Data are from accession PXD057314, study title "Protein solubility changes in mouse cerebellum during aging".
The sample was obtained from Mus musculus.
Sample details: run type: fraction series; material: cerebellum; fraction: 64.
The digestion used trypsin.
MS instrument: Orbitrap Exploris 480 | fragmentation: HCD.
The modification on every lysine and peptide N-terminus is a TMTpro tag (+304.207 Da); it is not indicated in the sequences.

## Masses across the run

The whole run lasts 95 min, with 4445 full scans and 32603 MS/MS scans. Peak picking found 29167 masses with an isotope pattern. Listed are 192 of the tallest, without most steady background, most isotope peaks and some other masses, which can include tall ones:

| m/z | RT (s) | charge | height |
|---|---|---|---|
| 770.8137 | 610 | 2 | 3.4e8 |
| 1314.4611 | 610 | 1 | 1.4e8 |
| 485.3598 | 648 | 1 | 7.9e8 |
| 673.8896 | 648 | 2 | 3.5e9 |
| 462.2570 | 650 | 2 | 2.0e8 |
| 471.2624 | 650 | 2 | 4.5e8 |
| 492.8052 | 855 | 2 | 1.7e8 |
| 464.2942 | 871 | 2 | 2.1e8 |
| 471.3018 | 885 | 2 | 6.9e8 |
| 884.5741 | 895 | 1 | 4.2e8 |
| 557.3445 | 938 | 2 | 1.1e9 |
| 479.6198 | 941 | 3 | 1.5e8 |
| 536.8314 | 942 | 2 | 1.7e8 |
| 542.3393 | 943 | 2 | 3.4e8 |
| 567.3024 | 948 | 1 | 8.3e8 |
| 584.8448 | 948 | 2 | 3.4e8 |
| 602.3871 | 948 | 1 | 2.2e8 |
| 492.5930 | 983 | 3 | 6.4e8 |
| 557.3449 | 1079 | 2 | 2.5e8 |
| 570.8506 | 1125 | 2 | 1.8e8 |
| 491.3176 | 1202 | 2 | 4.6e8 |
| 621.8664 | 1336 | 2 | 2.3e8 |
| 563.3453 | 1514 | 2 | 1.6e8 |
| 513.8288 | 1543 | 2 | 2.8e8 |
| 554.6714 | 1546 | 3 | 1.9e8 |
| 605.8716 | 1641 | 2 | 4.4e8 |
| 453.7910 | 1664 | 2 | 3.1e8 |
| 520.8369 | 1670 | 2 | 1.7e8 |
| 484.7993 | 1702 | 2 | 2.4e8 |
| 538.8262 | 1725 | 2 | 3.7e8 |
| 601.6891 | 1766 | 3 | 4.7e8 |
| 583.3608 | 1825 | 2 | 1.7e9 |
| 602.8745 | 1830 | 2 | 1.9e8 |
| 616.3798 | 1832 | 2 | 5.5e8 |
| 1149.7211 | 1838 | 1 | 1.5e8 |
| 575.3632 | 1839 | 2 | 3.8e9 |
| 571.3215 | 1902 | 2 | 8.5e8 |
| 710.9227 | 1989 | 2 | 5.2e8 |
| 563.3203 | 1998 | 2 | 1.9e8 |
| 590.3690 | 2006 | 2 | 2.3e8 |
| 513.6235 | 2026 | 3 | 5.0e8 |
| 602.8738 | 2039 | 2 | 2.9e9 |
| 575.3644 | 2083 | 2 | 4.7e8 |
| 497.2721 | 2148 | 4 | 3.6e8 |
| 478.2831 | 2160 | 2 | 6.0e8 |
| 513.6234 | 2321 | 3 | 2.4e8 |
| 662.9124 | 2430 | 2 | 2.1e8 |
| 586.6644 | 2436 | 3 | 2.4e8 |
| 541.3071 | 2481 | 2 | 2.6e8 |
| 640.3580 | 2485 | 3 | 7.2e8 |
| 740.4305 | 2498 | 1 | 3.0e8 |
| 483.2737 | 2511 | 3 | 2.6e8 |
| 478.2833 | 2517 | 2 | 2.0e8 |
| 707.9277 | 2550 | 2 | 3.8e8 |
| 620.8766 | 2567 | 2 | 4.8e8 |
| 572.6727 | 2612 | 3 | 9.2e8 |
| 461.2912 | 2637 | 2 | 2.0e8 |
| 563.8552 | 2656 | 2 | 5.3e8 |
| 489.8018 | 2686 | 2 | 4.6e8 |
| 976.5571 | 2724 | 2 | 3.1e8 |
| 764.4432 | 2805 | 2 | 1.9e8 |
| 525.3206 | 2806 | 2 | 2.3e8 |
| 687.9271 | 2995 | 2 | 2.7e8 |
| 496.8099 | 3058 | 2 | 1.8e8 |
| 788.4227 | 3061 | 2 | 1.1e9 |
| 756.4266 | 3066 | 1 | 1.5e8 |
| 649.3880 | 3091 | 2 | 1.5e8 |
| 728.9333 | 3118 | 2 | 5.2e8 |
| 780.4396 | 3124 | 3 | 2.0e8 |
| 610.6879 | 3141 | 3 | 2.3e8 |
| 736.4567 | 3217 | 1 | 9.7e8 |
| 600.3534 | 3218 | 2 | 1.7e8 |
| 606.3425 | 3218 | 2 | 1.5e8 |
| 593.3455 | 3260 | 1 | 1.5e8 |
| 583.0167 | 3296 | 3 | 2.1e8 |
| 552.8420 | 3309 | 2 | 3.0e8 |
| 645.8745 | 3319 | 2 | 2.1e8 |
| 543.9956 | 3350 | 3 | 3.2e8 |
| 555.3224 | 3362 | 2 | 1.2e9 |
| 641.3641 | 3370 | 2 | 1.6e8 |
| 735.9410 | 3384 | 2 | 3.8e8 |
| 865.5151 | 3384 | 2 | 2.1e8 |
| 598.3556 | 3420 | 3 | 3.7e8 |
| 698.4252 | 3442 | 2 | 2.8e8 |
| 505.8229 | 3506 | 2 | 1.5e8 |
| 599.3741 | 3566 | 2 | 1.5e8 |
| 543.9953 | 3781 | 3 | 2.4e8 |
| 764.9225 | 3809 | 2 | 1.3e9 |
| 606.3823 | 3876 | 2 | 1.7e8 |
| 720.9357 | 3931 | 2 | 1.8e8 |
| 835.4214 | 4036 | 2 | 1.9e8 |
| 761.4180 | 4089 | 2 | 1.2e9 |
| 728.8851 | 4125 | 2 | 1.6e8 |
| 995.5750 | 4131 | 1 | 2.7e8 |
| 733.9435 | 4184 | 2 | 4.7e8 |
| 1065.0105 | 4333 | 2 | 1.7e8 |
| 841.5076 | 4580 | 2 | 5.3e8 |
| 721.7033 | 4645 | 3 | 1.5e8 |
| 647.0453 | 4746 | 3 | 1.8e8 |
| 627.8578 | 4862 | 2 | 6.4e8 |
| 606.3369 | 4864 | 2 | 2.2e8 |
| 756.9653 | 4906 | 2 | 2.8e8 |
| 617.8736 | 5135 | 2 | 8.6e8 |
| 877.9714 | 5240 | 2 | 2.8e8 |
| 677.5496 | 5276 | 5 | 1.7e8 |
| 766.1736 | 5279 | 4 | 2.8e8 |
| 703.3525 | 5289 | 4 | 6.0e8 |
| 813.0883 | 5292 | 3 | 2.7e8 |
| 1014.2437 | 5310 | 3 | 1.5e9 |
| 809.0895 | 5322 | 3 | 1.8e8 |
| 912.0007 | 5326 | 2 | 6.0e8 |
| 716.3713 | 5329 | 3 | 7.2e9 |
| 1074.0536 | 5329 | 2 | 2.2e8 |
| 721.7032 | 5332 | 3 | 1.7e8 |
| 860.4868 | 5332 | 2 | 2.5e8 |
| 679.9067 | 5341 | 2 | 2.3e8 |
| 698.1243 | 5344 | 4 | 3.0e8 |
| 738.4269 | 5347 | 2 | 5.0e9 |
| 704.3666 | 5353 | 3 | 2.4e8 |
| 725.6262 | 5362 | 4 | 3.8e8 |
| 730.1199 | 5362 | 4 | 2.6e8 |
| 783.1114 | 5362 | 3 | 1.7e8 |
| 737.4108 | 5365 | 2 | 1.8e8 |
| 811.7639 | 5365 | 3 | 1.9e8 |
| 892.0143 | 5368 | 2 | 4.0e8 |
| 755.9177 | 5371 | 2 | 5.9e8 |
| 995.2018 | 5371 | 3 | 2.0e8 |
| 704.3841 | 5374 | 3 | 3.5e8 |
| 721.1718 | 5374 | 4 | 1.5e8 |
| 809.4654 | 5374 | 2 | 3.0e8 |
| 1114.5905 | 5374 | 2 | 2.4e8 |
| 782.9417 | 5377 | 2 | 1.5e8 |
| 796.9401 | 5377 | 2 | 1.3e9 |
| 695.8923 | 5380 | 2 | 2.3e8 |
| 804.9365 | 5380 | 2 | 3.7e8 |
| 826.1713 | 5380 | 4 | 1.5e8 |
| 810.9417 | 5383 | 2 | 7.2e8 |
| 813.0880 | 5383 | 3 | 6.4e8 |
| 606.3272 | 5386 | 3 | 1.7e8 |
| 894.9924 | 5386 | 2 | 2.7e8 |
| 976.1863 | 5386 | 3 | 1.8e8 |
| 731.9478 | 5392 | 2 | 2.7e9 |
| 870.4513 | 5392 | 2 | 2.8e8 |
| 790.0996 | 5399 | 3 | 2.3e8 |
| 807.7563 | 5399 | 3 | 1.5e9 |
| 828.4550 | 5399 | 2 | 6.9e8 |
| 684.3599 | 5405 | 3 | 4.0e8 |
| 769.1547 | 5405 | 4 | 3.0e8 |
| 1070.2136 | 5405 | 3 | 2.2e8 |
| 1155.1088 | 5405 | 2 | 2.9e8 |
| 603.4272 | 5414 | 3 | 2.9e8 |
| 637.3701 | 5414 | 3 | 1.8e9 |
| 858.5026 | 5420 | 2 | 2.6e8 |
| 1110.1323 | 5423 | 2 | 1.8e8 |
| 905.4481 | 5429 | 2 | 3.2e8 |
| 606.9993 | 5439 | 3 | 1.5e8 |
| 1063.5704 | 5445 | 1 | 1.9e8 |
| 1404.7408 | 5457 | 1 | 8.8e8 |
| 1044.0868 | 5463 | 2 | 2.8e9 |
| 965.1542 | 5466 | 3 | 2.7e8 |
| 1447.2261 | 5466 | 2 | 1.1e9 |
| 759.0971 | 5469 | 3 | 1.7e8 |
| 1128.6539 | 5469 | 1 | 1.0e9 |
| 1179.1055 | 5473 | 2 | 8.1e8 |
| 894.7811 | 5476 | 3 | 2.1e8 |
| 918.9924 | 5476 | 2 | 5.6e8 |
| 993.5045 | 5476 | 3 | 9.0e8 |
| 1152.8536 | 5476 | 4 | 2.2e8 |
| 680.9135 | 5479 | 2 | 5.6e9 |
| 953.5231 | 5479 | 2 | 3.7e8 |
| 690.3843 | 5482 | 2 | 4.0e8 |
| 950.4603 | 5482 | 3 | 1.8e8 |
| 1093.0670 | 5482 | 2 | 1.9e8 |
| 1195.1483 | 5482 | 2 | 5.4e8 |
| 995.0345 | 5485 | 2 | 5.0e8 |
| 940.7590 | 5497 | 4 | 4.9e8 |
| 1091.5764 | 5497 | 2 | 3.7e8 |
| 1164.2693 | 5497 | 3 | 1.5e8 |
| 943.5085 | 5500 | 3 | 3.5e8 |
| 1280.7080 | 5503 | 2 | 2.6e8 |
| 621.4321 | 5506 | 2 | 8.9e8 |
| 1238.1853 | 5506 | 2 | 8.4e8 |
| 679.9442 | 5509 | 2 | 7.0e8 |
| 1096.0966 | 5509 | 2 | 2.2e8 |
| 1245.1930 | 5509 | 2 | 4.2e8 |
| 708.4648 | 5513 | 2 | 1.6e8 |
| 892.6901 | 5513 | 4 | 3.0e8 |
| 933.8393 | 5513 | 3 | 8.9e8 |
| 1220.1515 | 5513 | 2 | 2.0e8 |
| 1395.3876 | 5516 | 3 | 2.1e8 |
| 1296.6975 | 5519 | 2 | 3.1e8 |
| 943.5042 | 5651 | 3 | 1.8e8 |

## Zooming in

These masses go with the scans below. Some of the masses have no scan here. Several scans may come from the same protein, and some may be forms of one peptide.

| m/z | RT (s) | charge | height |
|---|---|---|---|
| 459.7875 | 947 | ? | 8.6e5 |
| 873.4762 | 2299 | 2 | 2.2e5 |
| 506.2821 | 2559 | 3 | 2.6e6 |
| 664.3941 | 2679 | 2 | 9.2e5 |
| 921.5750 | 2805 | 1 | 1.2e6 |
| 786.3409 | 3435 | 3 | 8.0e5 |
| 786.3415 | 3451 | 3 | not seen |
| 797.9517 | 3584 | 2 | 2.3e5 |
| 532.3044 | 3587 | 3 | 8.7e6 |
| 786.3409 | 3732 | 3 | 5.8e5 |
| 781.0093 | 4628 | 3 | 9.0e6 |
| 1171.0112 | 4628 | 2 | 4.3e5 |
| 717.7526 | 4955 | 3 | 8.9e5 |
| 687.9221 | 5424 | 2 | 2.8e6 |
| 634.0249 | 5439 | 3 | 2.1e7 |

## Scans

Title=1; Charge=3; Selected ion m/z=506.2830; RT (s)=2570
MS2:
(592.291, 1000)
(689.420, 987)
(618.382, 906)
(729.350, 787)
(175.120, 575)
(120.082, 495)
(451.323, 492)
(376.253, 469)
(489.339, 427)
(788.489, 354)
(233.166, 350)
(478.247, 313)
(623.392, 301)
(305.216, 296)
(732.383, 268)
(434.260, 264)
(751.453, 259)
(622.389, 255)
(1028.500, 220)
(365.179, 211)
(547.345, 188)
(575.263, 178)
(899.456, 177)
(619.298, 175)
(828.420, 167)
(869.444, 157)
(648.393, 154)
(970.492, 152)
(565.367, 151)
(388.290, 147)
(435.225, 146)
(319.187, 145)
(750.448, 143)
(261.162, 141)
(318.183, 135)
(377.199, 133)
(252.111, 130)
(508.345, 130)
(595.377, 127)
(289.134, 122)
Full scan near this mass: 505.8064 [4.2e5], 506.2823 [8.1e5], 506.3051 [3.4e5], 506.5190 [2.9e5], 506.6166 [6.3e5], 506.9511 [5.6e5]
Ions assigned: 175.120 = y1; 252.111 = int HN; 289.134 = y2-NH3; 305.216 = intact tag; 365.179 = y6^2; 376.253 = b1; 377.199 = y3; 478.247 = y4; 489.339 = b2; 575.263 = y5-NH3; 592.291 = y5; 618.382 = b3; 689.420 = b4; 729.350 = y6; 788.489 = b5; 828.420 = y7; 899.456 = y8; 1028.500 = y9
Likeliest peptide: AIEAVHNTAMR
How sure: high
From: NCK-interacting protein with SH3 domain (Nckipsd, Q9ESJ4)

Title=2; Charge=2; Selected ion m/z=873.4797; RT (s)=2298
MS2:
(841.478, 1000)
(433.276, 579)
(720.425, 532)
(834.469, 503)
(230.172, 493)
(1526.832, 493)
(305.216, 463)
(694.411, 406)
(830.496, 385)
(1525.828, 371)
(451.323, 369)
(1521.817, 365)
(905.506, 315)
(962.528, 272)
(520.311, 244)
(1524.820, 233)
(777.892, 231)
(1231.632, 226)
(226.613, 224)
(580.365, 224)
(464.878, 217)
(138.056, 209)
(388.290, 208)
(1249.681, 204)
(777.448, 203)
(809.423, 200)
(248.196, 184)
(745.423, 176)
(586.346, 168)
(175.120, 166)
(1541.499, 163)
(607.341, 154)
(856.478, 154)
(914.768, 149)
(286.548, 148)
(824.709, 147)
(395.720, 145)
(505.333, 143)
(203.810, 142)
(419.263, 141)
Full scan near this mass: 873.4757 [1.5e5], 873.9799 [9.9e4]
Ions assigned: 305.216 = intact tag; 433.276 = b1; 451.323 = y1; 520.311 = b2; 580.365 = y2; 607.341 = b3; 694.411 = y3; 720.425 = b4; 777.448 = y4-CH4SO; 834.469 = b5; 841.478 = p-CH4SO^2; 905.506 = b6; 962.528 = y6-CH4SO; 1231.632 = b9-CH4SO; 1249.681 = y9-CH4SO
Likeliest peptide: QSSINAM(ox)NEK
How sure: high
From: Dystonin (Dst, Q91ZU6)

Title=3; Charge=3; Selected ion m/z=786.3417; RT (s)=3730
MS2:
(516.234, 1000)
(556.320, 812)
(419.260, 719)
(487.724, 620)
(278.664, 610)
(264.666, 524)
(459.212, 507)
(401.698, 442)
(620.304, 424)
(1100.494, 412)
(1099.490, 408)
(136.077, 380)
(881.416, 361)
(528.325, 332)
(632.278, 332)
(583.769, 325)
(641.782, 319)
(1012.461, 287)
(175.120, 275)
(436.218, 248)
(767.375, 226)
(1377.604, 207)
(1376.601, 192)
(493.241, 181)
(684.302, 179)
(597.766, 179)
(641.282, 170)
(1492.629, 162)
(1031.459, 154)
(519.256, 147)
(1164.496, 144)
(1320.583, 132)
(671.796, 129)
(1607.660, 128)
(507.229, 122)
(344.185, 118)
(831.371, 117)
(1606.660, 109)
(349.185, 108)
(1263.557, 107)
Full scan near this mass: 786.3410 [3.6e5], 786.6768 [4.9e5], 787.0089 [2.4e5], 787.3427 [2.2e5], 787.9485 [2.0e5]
Ions assigned: 136.077 = Y immonium; 175.120 = y1; 278.664 = b3^2; 344.185 = b4^2; 349.185 = y3; 401.698 = b5^2; 419.260 = b2; 436.218 = y4; 459.212 = b6^2; 487.724 = b7^2; 507.229 = b8-H2O^2; 516.234 = b8^2; 519.256 = y5-CH4SO; 528.325 = a3; 556.320 = b3; 597.766 = b9^2; 620.304 = y6-CH4SO; 632.278 = b10-H2O^2; 641.282 = b10^2; 684.302 = y6; 767.375 = y7-CH4SO; 831.371 = y7; 881.416 = y8-CH4SO; 1012.461 = y9-CH4SO; 1031.459 = b8; 1099.490 = y10-CH4SO; 1100.494 = y10-CH4SO M+1; 1263.557 = b10-H2O; 1376.601 = y13-CH4SO; 1377.604 = y13-CH4SO M+1; 1606.660 = y15-CH4SO; 1607.660 = y15-CH4SO M+1
Likeliest peptide: GGHMDDGGYSMNFTM(ox)SSSR
How sure: high
From: RNA-binding motif protein, X chromosome (Rbmx, Q9WV02)

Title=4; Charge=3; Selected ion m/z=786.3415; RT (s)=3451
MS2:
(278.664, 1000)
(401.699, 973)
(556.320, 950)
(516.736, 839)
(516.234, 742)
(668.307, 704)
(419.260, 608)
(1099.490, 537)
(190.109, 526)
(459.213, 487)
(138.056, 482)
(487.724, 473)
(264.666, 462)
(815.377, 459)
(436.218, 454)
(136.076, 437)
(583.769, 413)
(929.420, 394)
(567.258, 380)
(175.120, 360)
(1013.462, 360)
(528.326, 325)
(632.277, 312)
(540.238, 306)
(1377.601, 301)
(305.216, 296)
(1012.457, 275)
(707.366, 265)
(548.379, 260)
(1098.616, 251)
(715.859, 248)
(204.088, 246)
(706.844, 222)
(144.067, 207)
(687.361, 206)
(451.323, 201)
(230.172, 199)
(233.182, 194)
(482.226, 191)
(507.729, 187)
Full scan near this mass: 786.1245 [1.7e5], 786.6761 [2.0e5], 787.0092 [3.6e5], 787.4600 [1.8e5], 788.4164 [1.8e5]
The same precursor as scan 3, but 5 min earlier. A modification may sit on another residue here, which would move the fragments between the two sites. Recurring here: that scan's b3, b3^2, b5^2, b6^2, b7^2, b8^2, y1 and y4.
Ions assigned: 136.076 = Y immonium; 175.120 = y1; 278.664 = b3^2; 305.216 = intact tag; 401.699 = b5^2; 419.260 = b2; 436.218 = y4; 459.213 = b6^2; 487.724 = b7^2; 516.234 = b8^2; 516.736 = b8^2 M+1; 528.326 = a3; 556.320 = b3; 567.258 = y5; 632.277 = b10-H2O^2; 668.307 = y6; 687.361 = b4; 815.377 = y7; 929.420 = y8; 1012.457 = y9-CH4SO; 1099.490 = y10-CH4SO
Likeliest peptide: GGHMDDGGYSM(ox)NFTMSSSR
How sure: high
From: RNA-binding motif protein, X chromosome (Rbmx, Q9WV02)

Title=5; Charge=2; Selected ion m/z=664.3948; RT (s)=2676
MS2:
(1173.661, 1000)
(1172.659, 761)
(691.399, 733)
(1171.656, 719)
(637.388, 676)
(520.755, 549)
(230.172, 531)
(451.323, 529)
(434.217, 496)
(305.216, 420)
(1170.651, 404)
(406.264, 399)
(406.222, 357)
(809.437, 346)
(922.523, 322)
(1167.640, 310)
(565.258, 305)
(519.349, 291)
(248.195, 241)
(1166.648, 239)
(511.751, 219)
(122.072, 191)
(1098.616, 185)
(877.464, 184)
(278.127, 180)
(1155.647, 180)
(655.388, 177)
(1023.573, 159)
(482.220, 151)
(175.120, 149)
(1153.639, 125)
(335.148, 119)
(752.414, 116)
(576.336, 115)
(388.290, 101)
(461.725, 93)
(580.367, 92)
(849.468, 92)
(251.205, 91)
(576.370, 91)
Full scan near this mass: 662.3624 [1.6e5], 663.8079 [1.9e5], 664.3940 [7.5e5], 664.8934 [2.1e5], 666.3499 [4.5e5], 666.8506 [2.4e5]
Ions assigned: 305.216 = intact tag; 406.264 = b1; 451.323 = y1; 519.349 = b2; 576.370 = b3; 580.367 = y2; 637.388 = y3; 655.388 = p-H2O^2; 691.399 = b4; 752.414 = y4; 809.437 = y5; 849.468 = a6; 877.464 = b6; 922.523 = y6
Likeliest peptide: TLGDGEK
How sure: high
From: Dystonin (Dst, Q91ZU6)

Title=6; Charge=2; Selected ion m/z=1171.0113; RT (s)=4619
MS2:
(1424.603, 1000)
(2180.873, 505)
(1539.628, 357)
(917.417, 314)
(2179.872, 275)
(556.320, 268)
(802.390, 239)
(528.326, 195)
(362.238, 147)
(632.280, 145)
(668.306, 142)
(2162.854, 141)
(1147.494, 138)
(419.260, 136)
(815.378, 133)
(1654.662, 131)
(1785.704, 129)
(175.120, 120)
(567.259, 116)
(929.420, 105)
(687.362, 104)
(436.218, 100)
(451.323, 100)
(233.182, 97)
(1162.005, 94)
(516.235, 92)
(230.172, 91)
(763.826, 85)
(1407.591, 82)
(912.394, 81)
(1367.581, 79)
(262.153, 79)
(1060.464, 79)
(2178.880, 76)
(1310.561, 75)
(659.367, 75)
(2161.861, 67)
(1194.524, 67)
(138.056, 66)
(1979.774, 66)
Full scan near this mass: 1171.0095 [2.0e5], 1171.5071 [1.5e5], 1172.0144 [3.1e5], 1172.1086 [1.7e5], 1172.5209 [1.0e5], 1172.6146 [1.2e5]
Against scan 4, the neutral mass is about 15.99 Da lighter. Recurring here: that scan's b3, b4, y1, y4, y5, y6, y7 and y8.
Ions assigned: 175.120 = y1; 262.153 = y2; 362.238 = b1; 419.260 = b2; 436.218 = y4; 528.326 = a3; 556.320 = b3; 567.259 = y5; 632.280 = b10-H2O^2; 659.367 = a4; 668.306 = y6; 687.362 = b4; 763.826 = b12^2; 802.390 = b5; 815.378 = y7; 912.394 = y8-NH3; 917.417 = b6; 929.420 = y8; 1060.464 = y9; 1147.494 = y10; 1162.005 = p-H2O^2; 1194.524 = b9; 1310.561 = y11; 1367.581 = y12; 1424.603 = y13; 1539.628 = y14; 1654.662 = y15; 1785.704 = y16; 1979.774 = y18
Likeliest peptide: GGHMDDGGYSMNFTMSSSR
How sure: high
From: RNA-binding motif protein, X chromosome (Rbmx, Q9WV02)

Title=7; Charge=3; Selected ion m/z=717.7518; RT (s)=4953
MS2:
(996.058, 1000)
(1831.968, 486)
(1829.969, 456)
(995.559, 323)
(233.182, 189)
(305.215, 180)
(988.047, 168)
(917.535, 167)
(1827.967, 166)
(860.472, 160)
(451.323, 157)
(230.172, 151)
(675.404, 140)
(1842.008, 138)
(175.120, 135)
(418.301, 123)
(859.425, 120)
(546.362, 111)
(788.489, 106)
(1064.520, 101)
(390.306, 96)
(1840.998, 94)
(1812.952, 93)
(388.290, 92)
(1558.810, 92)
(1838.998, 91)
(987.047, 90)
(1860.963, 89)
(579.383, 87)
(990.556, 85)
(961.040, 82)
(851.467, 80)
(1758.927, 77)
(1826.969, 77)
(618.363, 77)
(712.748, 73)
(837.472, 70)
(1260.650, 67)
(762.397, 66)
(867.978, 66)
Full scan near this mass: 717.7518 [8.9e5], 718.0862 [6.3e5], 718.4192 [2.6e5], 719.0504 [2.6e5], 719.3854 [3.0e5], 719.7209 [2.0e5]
Ions assigned: 305.215 = intact tag; 390.306 = a1; 418.301 = b1; 451.323 = y1; 546.362 = b2; 579.383 = y2; 675.404 = b3; 788.489 = b4; 837.472 = y4; 917.535 = b5
Likeliest peptide: LQELELQREEQK
How sure: high
From: A-kinase anchoring protein 17A (Akap17a, A0AAA9WW07)

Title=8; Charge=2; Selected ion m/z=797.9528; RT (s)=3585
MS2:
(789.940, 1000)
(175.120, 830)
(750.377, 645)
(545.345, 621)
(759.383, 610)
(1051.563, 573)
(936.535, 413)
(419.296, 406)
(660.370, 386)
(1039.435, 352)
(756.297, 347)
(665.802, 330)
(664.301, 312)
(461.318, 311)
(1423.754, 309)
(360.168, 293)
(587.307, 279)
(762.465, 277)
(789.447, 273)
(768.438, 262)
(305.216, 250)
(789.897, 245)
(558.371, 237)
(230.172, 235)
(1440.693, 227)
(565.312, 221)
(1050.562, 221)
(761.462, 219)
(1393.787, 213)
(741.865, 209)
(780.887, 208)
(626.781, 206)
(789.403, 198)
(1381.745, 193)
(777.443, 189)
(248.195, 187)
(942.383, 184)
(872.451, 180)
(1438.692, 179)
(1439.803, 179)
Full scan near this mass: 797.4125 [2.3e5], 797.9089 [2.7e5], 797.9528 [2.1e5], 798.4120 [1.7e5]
Ions assigned: 175.120 = y1; 305.216 = intact tag; 545.345 = y5; 660.370 = y6; 789.447 = p-NH3^2; 872.451 = y8; 1050.562 = b6
Likeliest peptide: YVRPDDVSLAR
How sure: fairly high
From: Importin-4 (Ipo4, Q8VI75)

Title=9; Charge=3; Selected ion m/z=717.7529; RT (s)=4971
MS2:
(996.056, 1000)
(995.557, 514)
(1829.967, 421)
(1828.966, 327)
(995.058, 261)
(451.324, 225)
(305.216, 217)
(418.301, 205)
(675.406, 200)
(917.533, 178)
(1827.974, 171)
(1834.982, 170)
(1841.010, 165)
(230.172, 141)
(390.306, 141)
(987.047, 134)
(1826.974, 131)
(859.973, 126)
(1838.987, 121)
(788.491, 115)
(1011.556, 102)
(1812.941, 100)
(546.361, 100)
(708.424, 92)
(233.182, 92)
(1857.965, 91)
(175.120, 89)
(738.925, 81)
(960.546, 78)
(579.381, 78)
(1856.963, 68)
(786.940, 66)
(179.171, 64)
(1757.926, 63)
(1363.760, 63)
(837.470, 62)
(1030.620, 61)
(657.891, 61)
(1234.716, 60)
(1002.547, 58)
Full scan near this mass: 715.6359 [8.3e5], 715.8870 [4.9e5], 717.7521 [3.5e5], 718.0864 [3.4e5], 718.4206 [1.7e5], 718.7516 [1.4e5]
The same precursor as scan 7 and at about the same time. Recurring here: that scan's b1, b2, b3, b4, b5, y1, y2 and y4.
Ions assigned: 305.216 = intact tag; 390.306 = a1; 418.301 = b1; 451.324 = y1; 546.361 = b2; 579.381 = y2; 657.891 = b8^2; 675.406 = b3; 708.424 = y3; 738.925 = y9^2; 786.940 = b10^2; 788.491 = b4; 837.470 = y4; 917.533 = b5; 1030.620 = b6; 1234.716 = y7; 1363.760 = y8
Likeliest peptide: LQELELQREEQK
How sure: high
From: A-kinase anchoring protein 17A (Akap17a, A0AAA9WW07)

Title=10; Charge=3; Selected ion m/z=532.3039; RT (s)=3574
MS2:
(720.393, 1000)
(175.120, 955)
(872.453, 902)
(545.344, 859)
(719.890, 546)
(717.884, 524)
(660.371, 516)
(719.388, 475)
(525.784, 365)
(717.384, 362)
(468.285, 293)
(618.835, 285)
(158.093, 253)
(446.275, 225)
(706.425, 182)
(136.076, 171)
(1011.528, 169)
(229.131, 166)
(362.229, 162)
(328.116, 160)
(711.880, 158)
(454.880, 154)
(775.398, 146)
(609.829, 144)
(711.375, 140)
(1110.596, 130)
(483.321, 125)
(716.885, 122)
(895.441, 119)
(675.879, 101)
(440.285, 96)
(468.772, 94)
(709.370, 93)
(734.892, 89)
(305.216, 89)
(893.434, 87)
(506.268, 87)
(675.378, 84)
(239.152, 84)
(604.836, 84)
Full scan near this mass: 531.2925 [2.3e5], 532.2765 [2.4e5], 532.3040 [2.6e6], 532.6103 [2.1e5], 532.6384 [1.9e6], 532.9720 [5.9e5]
The same neutral mass as scan 8, at another charge and at about the same time. Shared peaks include that scan's y1, y5, y6 and y8.
Ions assigned: 136.076 = Y immonium; 158.093 = y1-NH3; 175.120 = y1; 229.131 = y2-NH3; 305.216 = intact tag; 328.116 = int PDD; 362.229 = b3^2; 440.285 = a1; 446.275 = y4; 468.285 = b1; 506.268 = y9-NH3^2; 525.784 = b6^2; 545.344 = y5; 609.829 = b8-H2O^2; 618.835 = b8^2; 660.371 = y6; 675.378 = b9^2; 675.879 = b9^2 M+1; 706.425 = b3-NH3; 775.398 = y7; 872.453 = y8; 1011.528 = y9-NH3; 1110.596 = y10-NH3
Likeliest peptide: YVRPDDVSLAR
How sure: high
From: Importin-4 (Ipo4, Q8VI75)

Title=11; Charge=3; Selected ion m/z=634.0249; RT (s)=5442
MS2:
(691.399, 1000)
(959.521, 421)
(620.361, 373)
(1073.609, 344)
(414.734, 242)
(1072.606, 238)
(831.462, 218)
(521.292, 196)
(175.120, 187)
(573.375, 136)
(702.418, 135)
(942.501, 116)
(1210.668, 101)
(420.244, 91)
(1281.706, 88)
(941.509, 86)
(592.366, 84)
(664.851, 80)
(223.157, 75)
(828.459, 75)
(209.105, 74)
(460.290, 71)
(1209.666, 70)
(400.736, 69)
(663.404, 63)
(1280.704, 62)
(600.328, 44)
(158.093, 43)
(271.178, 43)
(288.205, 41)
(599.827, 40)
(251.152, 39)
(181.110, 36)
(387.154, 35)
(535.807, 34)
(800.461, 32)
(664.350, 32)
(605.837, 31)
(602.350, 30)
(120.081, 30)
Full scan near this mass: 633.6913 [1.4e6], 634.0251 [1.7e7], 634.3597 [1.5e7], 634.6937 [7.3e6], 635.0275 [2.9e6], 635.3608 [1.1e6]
Ions assigned: 158.093 = y1-NH3; 175.120 = y1; 181.110 = int AH-CO; 209.105 = int AH; 223.157 = int HI-CO; 251.152 = int HI; 271.178 = y2-NH3; 288.205 = y2; 387.154 = int QEE; 414.734 = b5^2; 420.244 = b1; 460.290 = y4; 521.292 = b2; 573.375 = y5; 592.366 = a3; 599.827 = b8^2; 600.328 = b8^2 M+1; 602.350 = b3-H2O; 620.361 = b3; 663.404 = a4; 664.350 = b9^2; 691.399 = b4; 702.418 = y6; 800.461 = a5; 828.459 = b5; 831.462 = y7; 941.509 = y8-H2O; 942.501 = y8-NH3; 959.521 = y8; 1072.606 = y9; 1209.666 = y10; 1210.668 = y10 M+1; 1280.704 = y11; 1281.706 = y11 M+1
Likeliest peptide: DTVAHIQEELATLR
How sure: high
From: SUN domain-containing protein 2 (Sun2, Q8BJS4)

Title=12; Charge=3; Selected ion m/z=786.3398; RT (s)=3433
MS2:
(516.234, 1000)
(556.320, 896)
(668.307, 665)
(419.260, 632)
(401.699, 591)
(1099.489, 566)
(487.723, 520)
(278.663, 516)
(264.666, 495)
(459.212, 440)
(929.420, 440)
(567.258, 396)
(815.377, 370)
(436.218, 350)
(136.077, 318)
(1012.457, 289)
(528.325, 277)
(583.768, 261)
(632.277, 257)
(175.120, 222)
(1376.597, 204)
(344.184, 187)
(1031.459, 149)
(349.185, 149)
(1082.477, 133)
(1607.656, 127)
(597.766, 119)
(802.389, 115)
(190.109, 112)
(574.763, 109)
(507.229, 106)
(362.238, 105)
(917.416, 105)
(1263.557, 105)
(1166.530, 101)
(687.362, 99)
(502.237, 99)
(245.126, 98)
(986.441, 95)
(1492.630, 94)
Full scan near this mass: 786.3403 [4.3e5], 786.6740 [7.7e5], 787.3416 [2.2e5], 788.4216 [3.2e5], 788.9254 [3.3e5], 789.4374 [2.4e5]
Same precursor as scan 4 and at about the same time. The peaks in common include that scan's b7^2, b8^2, y1, y4, y5, y6, y7 and y8.
Ions assigned: 136.077 = Y immonium; 175.120 = y1; 245.126 = y2-NH3; 278.663 = b3^2; 344.184 = b4^2; 349.185 = y3; 362.238 = b1; 401.699 = b5^2; 419.260 = b2; 436.218 = y4; 459.212 = b6^2; 487.723 = b7^2; 507.229 = b8-H2O^2; 516.234 = b8^2; 528.325 = a3; 556.320 = b3; 567.258 = y5; 597.766 = b9^2; 632.277 = b10-H2O^2; 668.307 = y6; 687.362 = b4; 802.389 = b5; 815.377 = y7; 917.416 = b6; 929.420 = y8; 1012.457 = y9-CH4SO; 1031.459 = b8; 1099.489 = y10-CH4SO; 1263.557 = b10-H2O; 1376.597 = y13-CH4SO
Likeliest peptide: GGHMDDGGYSM(ox)NFTMSSSR
How sure: high
From: RNA-binding motif protein, X chromosome (Rbmx, Q9WV02)

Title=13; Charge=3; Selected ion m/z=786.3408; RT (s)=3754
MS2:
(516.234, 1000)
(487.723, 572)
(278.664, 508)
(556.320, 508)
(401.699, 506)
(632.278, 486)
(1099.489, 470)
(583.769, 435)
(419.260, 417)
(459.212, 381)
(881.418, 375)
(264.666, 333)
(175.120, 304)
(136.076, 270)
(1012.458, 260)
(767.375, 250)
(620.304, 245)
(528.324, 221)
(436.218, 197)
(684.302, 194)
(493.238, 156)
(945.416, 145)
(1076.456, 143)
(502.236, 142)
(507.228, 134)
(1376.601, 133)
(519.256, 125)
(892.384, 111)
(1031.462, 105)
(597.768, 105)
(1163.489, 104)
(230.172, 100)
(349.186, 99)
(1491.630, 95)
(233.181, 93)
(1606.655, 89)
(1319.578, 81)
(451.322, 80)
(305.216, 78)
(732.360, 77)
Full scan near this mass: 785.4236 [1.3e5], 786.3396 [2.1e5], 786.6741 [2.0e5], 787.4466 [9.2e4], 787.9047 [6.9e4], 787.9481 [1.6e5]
Same precursor as scan 4, but 5 min later. A modification may sit on another residue here, which would move the fragments between the two sites. Recurring here: scan 4's b3, b3^2, b5^2, b6^2, b7^2, b8^2, y1 and y4.
Ions assigned: 136.076 = Y immonium; 175.120 = y1; 278.664 = b3^2; 305.216 = intact tag; 349.186 = y3; 401.699 = b5^2; 419.260 = b2; 436.218 = y4; 459.212 = b6^2; 487.723 = b7^2; 507.228 = b8-H2O^2; 516.234 = b8^2; 519.256 = y5-CH4SO; 528.324 = a3; 556.320 = b3; 597.768 = b9^2; 620.304 = y6-CH4SO; 632.278 = b10-H2O^2; 684.302 = y6; 767.375 = y7-CH4SO; 881.418 = y8-CH4SO; 945.416 = y8; 1012.458 = y9-CH4SO; 1031.462 = b8; 1076.456 = y9; 1099.489 = y10-CH4SO; 1163.489 = y10; 1319.578 = y12-CH4SO; 1376.601 = y13-CH4SO; 1491.630 = y14-CH4SO; 1606.655 = y15-CH4SO
Likeliest peptide: GGHMDDGGYSMNFTM(ox)SSSR
How sure: high
From: RNA-binding motif protein, X chromosome (Rbmx, Q9WV02)

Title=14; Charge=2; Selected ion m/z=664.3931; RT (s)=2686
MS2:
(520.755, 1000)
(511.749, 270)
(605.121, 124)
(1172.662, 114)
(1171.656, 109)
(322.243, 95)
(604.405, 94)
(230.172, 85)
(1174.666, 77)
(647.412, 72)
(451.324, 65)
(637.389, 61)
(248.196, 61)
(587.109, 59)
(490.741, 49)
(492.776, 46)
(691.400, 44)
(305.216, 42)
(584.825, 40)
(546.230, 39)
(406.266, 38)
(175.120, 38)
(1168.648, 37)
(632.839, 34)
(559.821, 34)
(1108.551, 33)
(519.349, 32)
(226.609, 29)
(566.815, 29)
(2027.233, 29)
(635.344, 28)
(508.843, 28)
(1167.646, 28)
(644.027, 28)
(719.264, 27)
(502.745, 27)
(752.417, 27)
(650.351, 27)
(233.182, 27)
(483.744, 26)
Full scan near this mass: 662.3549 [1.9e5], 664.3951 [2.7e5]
Same precursor as scan 5 and at about the same time. Shared peaks include scan 5's b1, b2, b4, y1, y3 and y4.
Ions assigned: 305.216 = intact tag; 406.266 = b1; 451.324 = y1; 519.349 = b2; 637.389 = y3; 691.400 = b4; 752.417 = y4
Likeliest peptide: TLGDGEK
How sure: fairly high
From: Dystonin (Dst, Q91ZU6)

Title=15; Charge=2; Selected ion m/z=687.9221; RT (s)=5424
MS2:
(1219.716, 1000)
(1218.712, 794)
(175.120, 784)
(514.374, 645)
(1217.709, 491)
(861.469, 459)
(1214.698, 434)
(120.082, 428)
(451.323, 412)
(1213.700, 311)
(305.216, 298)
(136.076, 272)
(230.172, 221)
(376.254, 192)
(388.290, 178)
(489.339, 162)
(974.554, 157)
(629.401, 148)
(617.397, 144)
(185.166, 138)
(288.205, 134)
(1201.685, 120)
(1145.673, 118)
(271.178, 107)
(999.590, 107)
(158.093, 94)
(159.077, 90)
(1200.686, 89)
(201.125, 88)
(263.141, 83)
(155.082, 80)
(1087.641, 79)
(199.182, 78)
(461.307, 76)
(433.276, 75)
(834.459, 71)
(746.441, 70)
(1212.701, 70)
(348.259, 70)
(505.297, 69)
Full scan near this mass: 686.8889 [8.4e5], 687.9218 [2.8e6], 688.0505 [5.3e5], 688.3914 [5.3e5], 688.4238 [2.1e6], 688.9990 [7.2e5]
Ions assigned: 158.093 = y1-NH3; 175.120 = y1; 271.178 = y2-NH3; 288.205 = y2; 305.216 = intact tag; 348.259 = a1; 376.254 = b1; 489.339 = b2; 514.374 = y4; 617.397 = b3; 629.401 = y5; 746.441 = b4; 861.469 = b5; 974.554 = b6; 999.590 = y8; 1087.641 = b7
Likeliest peptide: ALQEDILLR
How sure: high
From: Dystonin (Dst, Q91ZU6)

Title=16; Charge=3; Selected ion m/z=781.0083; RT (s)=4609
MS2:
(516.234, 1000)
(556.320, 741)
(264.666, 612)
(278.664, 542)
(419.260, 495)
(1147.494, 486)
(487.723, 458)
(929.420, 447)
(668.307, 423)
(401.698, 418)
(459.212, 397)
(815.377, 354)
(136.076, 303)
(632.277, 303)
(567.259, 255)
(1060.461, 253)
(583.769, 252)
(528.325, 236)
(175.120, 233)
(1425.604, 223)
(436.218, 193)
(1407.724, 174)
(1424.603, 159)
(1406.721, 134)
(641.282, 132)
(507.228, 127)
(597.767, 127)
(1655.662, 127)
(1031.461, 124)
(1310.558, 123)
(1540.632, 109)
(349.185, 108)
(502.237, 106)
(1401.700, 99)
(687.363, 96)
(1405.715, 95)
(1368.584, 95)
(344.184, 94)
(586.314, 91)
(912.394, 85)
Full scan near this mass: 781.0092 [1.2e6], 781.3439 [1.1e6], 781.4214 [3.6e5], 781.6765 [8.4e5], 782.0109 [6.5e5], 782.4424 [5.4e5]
Same neutral mass as scan 6, in a different charge state and at about the same time. Shared peaks include that scan's y5, y6, y7, y8, y9, y10, y11 and y13.
Ions assigned: 136.076 = Y immonium; 175.120 = y1; 278.664 = b3^2; 344.184 = b4^2; 349.185 = y3; 401.698 = b5^2; 419.260 = b2; 436.218 = y4; 459.212 = b6^2; 487.723 = b7^2; 507.228 = b8-H2O^2; 516.234 = b8^2; 528.325 = a3; 556.320 = b3; 567.259 = y5; 597.767 = b9^2; 632.277 = b10-H2O^2; 641.282 = b10^2; 668.307 = y6; 687.363 = b4; 815.377 = y7; 912.394 = y8-NH3; 929.420 = y8; 1031.461 = b8; 1060.461 = y9; 1147.494 = y10; 1310.558 = y11; 1424.603 = y13; 1425.604 = y13 M+1
Likeliest peptide: GGHMDDGGYSMNFTMSSSR
How sure: high
From: RNA-binding motif protein, X chromosome (Rbmx, Q9WV02)

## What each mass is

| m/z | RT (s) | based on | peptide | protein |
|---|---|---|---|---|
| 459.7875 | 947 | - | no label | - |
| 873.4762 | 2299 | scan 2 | QSSINAM(ox)NEK | Dst |
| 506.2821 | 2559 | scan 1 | AIEAVHNTAMR | Nckipsd |
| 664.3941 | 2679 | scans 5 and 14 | TLGDGEK | Dst |
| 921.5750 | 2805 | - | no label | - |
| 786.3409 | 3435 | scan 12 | GGHMDDGGYSM(ox)NFTMSSSR | Rbmx |
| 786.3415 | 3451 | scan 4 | GGHMDDGGYSM(ox)NFTMSSSR | Rbmx |
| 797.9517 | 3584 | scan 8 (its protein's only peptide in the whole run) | YVRPDDVSLAR | Ipo4 (rests on one peptide) |
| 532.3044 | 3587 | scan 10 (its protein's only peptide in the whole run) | YVRPDDVSLAR | Ipo4 (rests on one peptide) |
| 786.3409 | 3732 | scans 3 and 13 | GGHMDDGGYSMNFTM(ox)SSSR | Rbmx |
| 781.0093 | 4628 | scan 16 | GGHMDDGGYSMNFTMSSSR | Rbmx |
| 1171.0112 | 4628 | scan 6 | GGHMDDGGYSMNFTMSSSR | Rbmx |
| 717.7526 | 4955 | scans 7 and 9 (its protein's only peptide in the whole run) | LQELELQREEQK | Akap17a (rests on one peptide) |
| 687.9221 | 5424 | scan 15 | ALQEDILLR | Dst |
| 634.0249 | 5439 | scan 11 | DTVAHIQEELATLR | Sun2 |

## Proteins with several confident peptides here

- Scans 2, 5, 14 and 15: 3 peptides of Dystonin (Dst, Q91ZU6). These scans cover residues 1458-1464, 4142-4151 and 5477-5485 of its 7393 residues.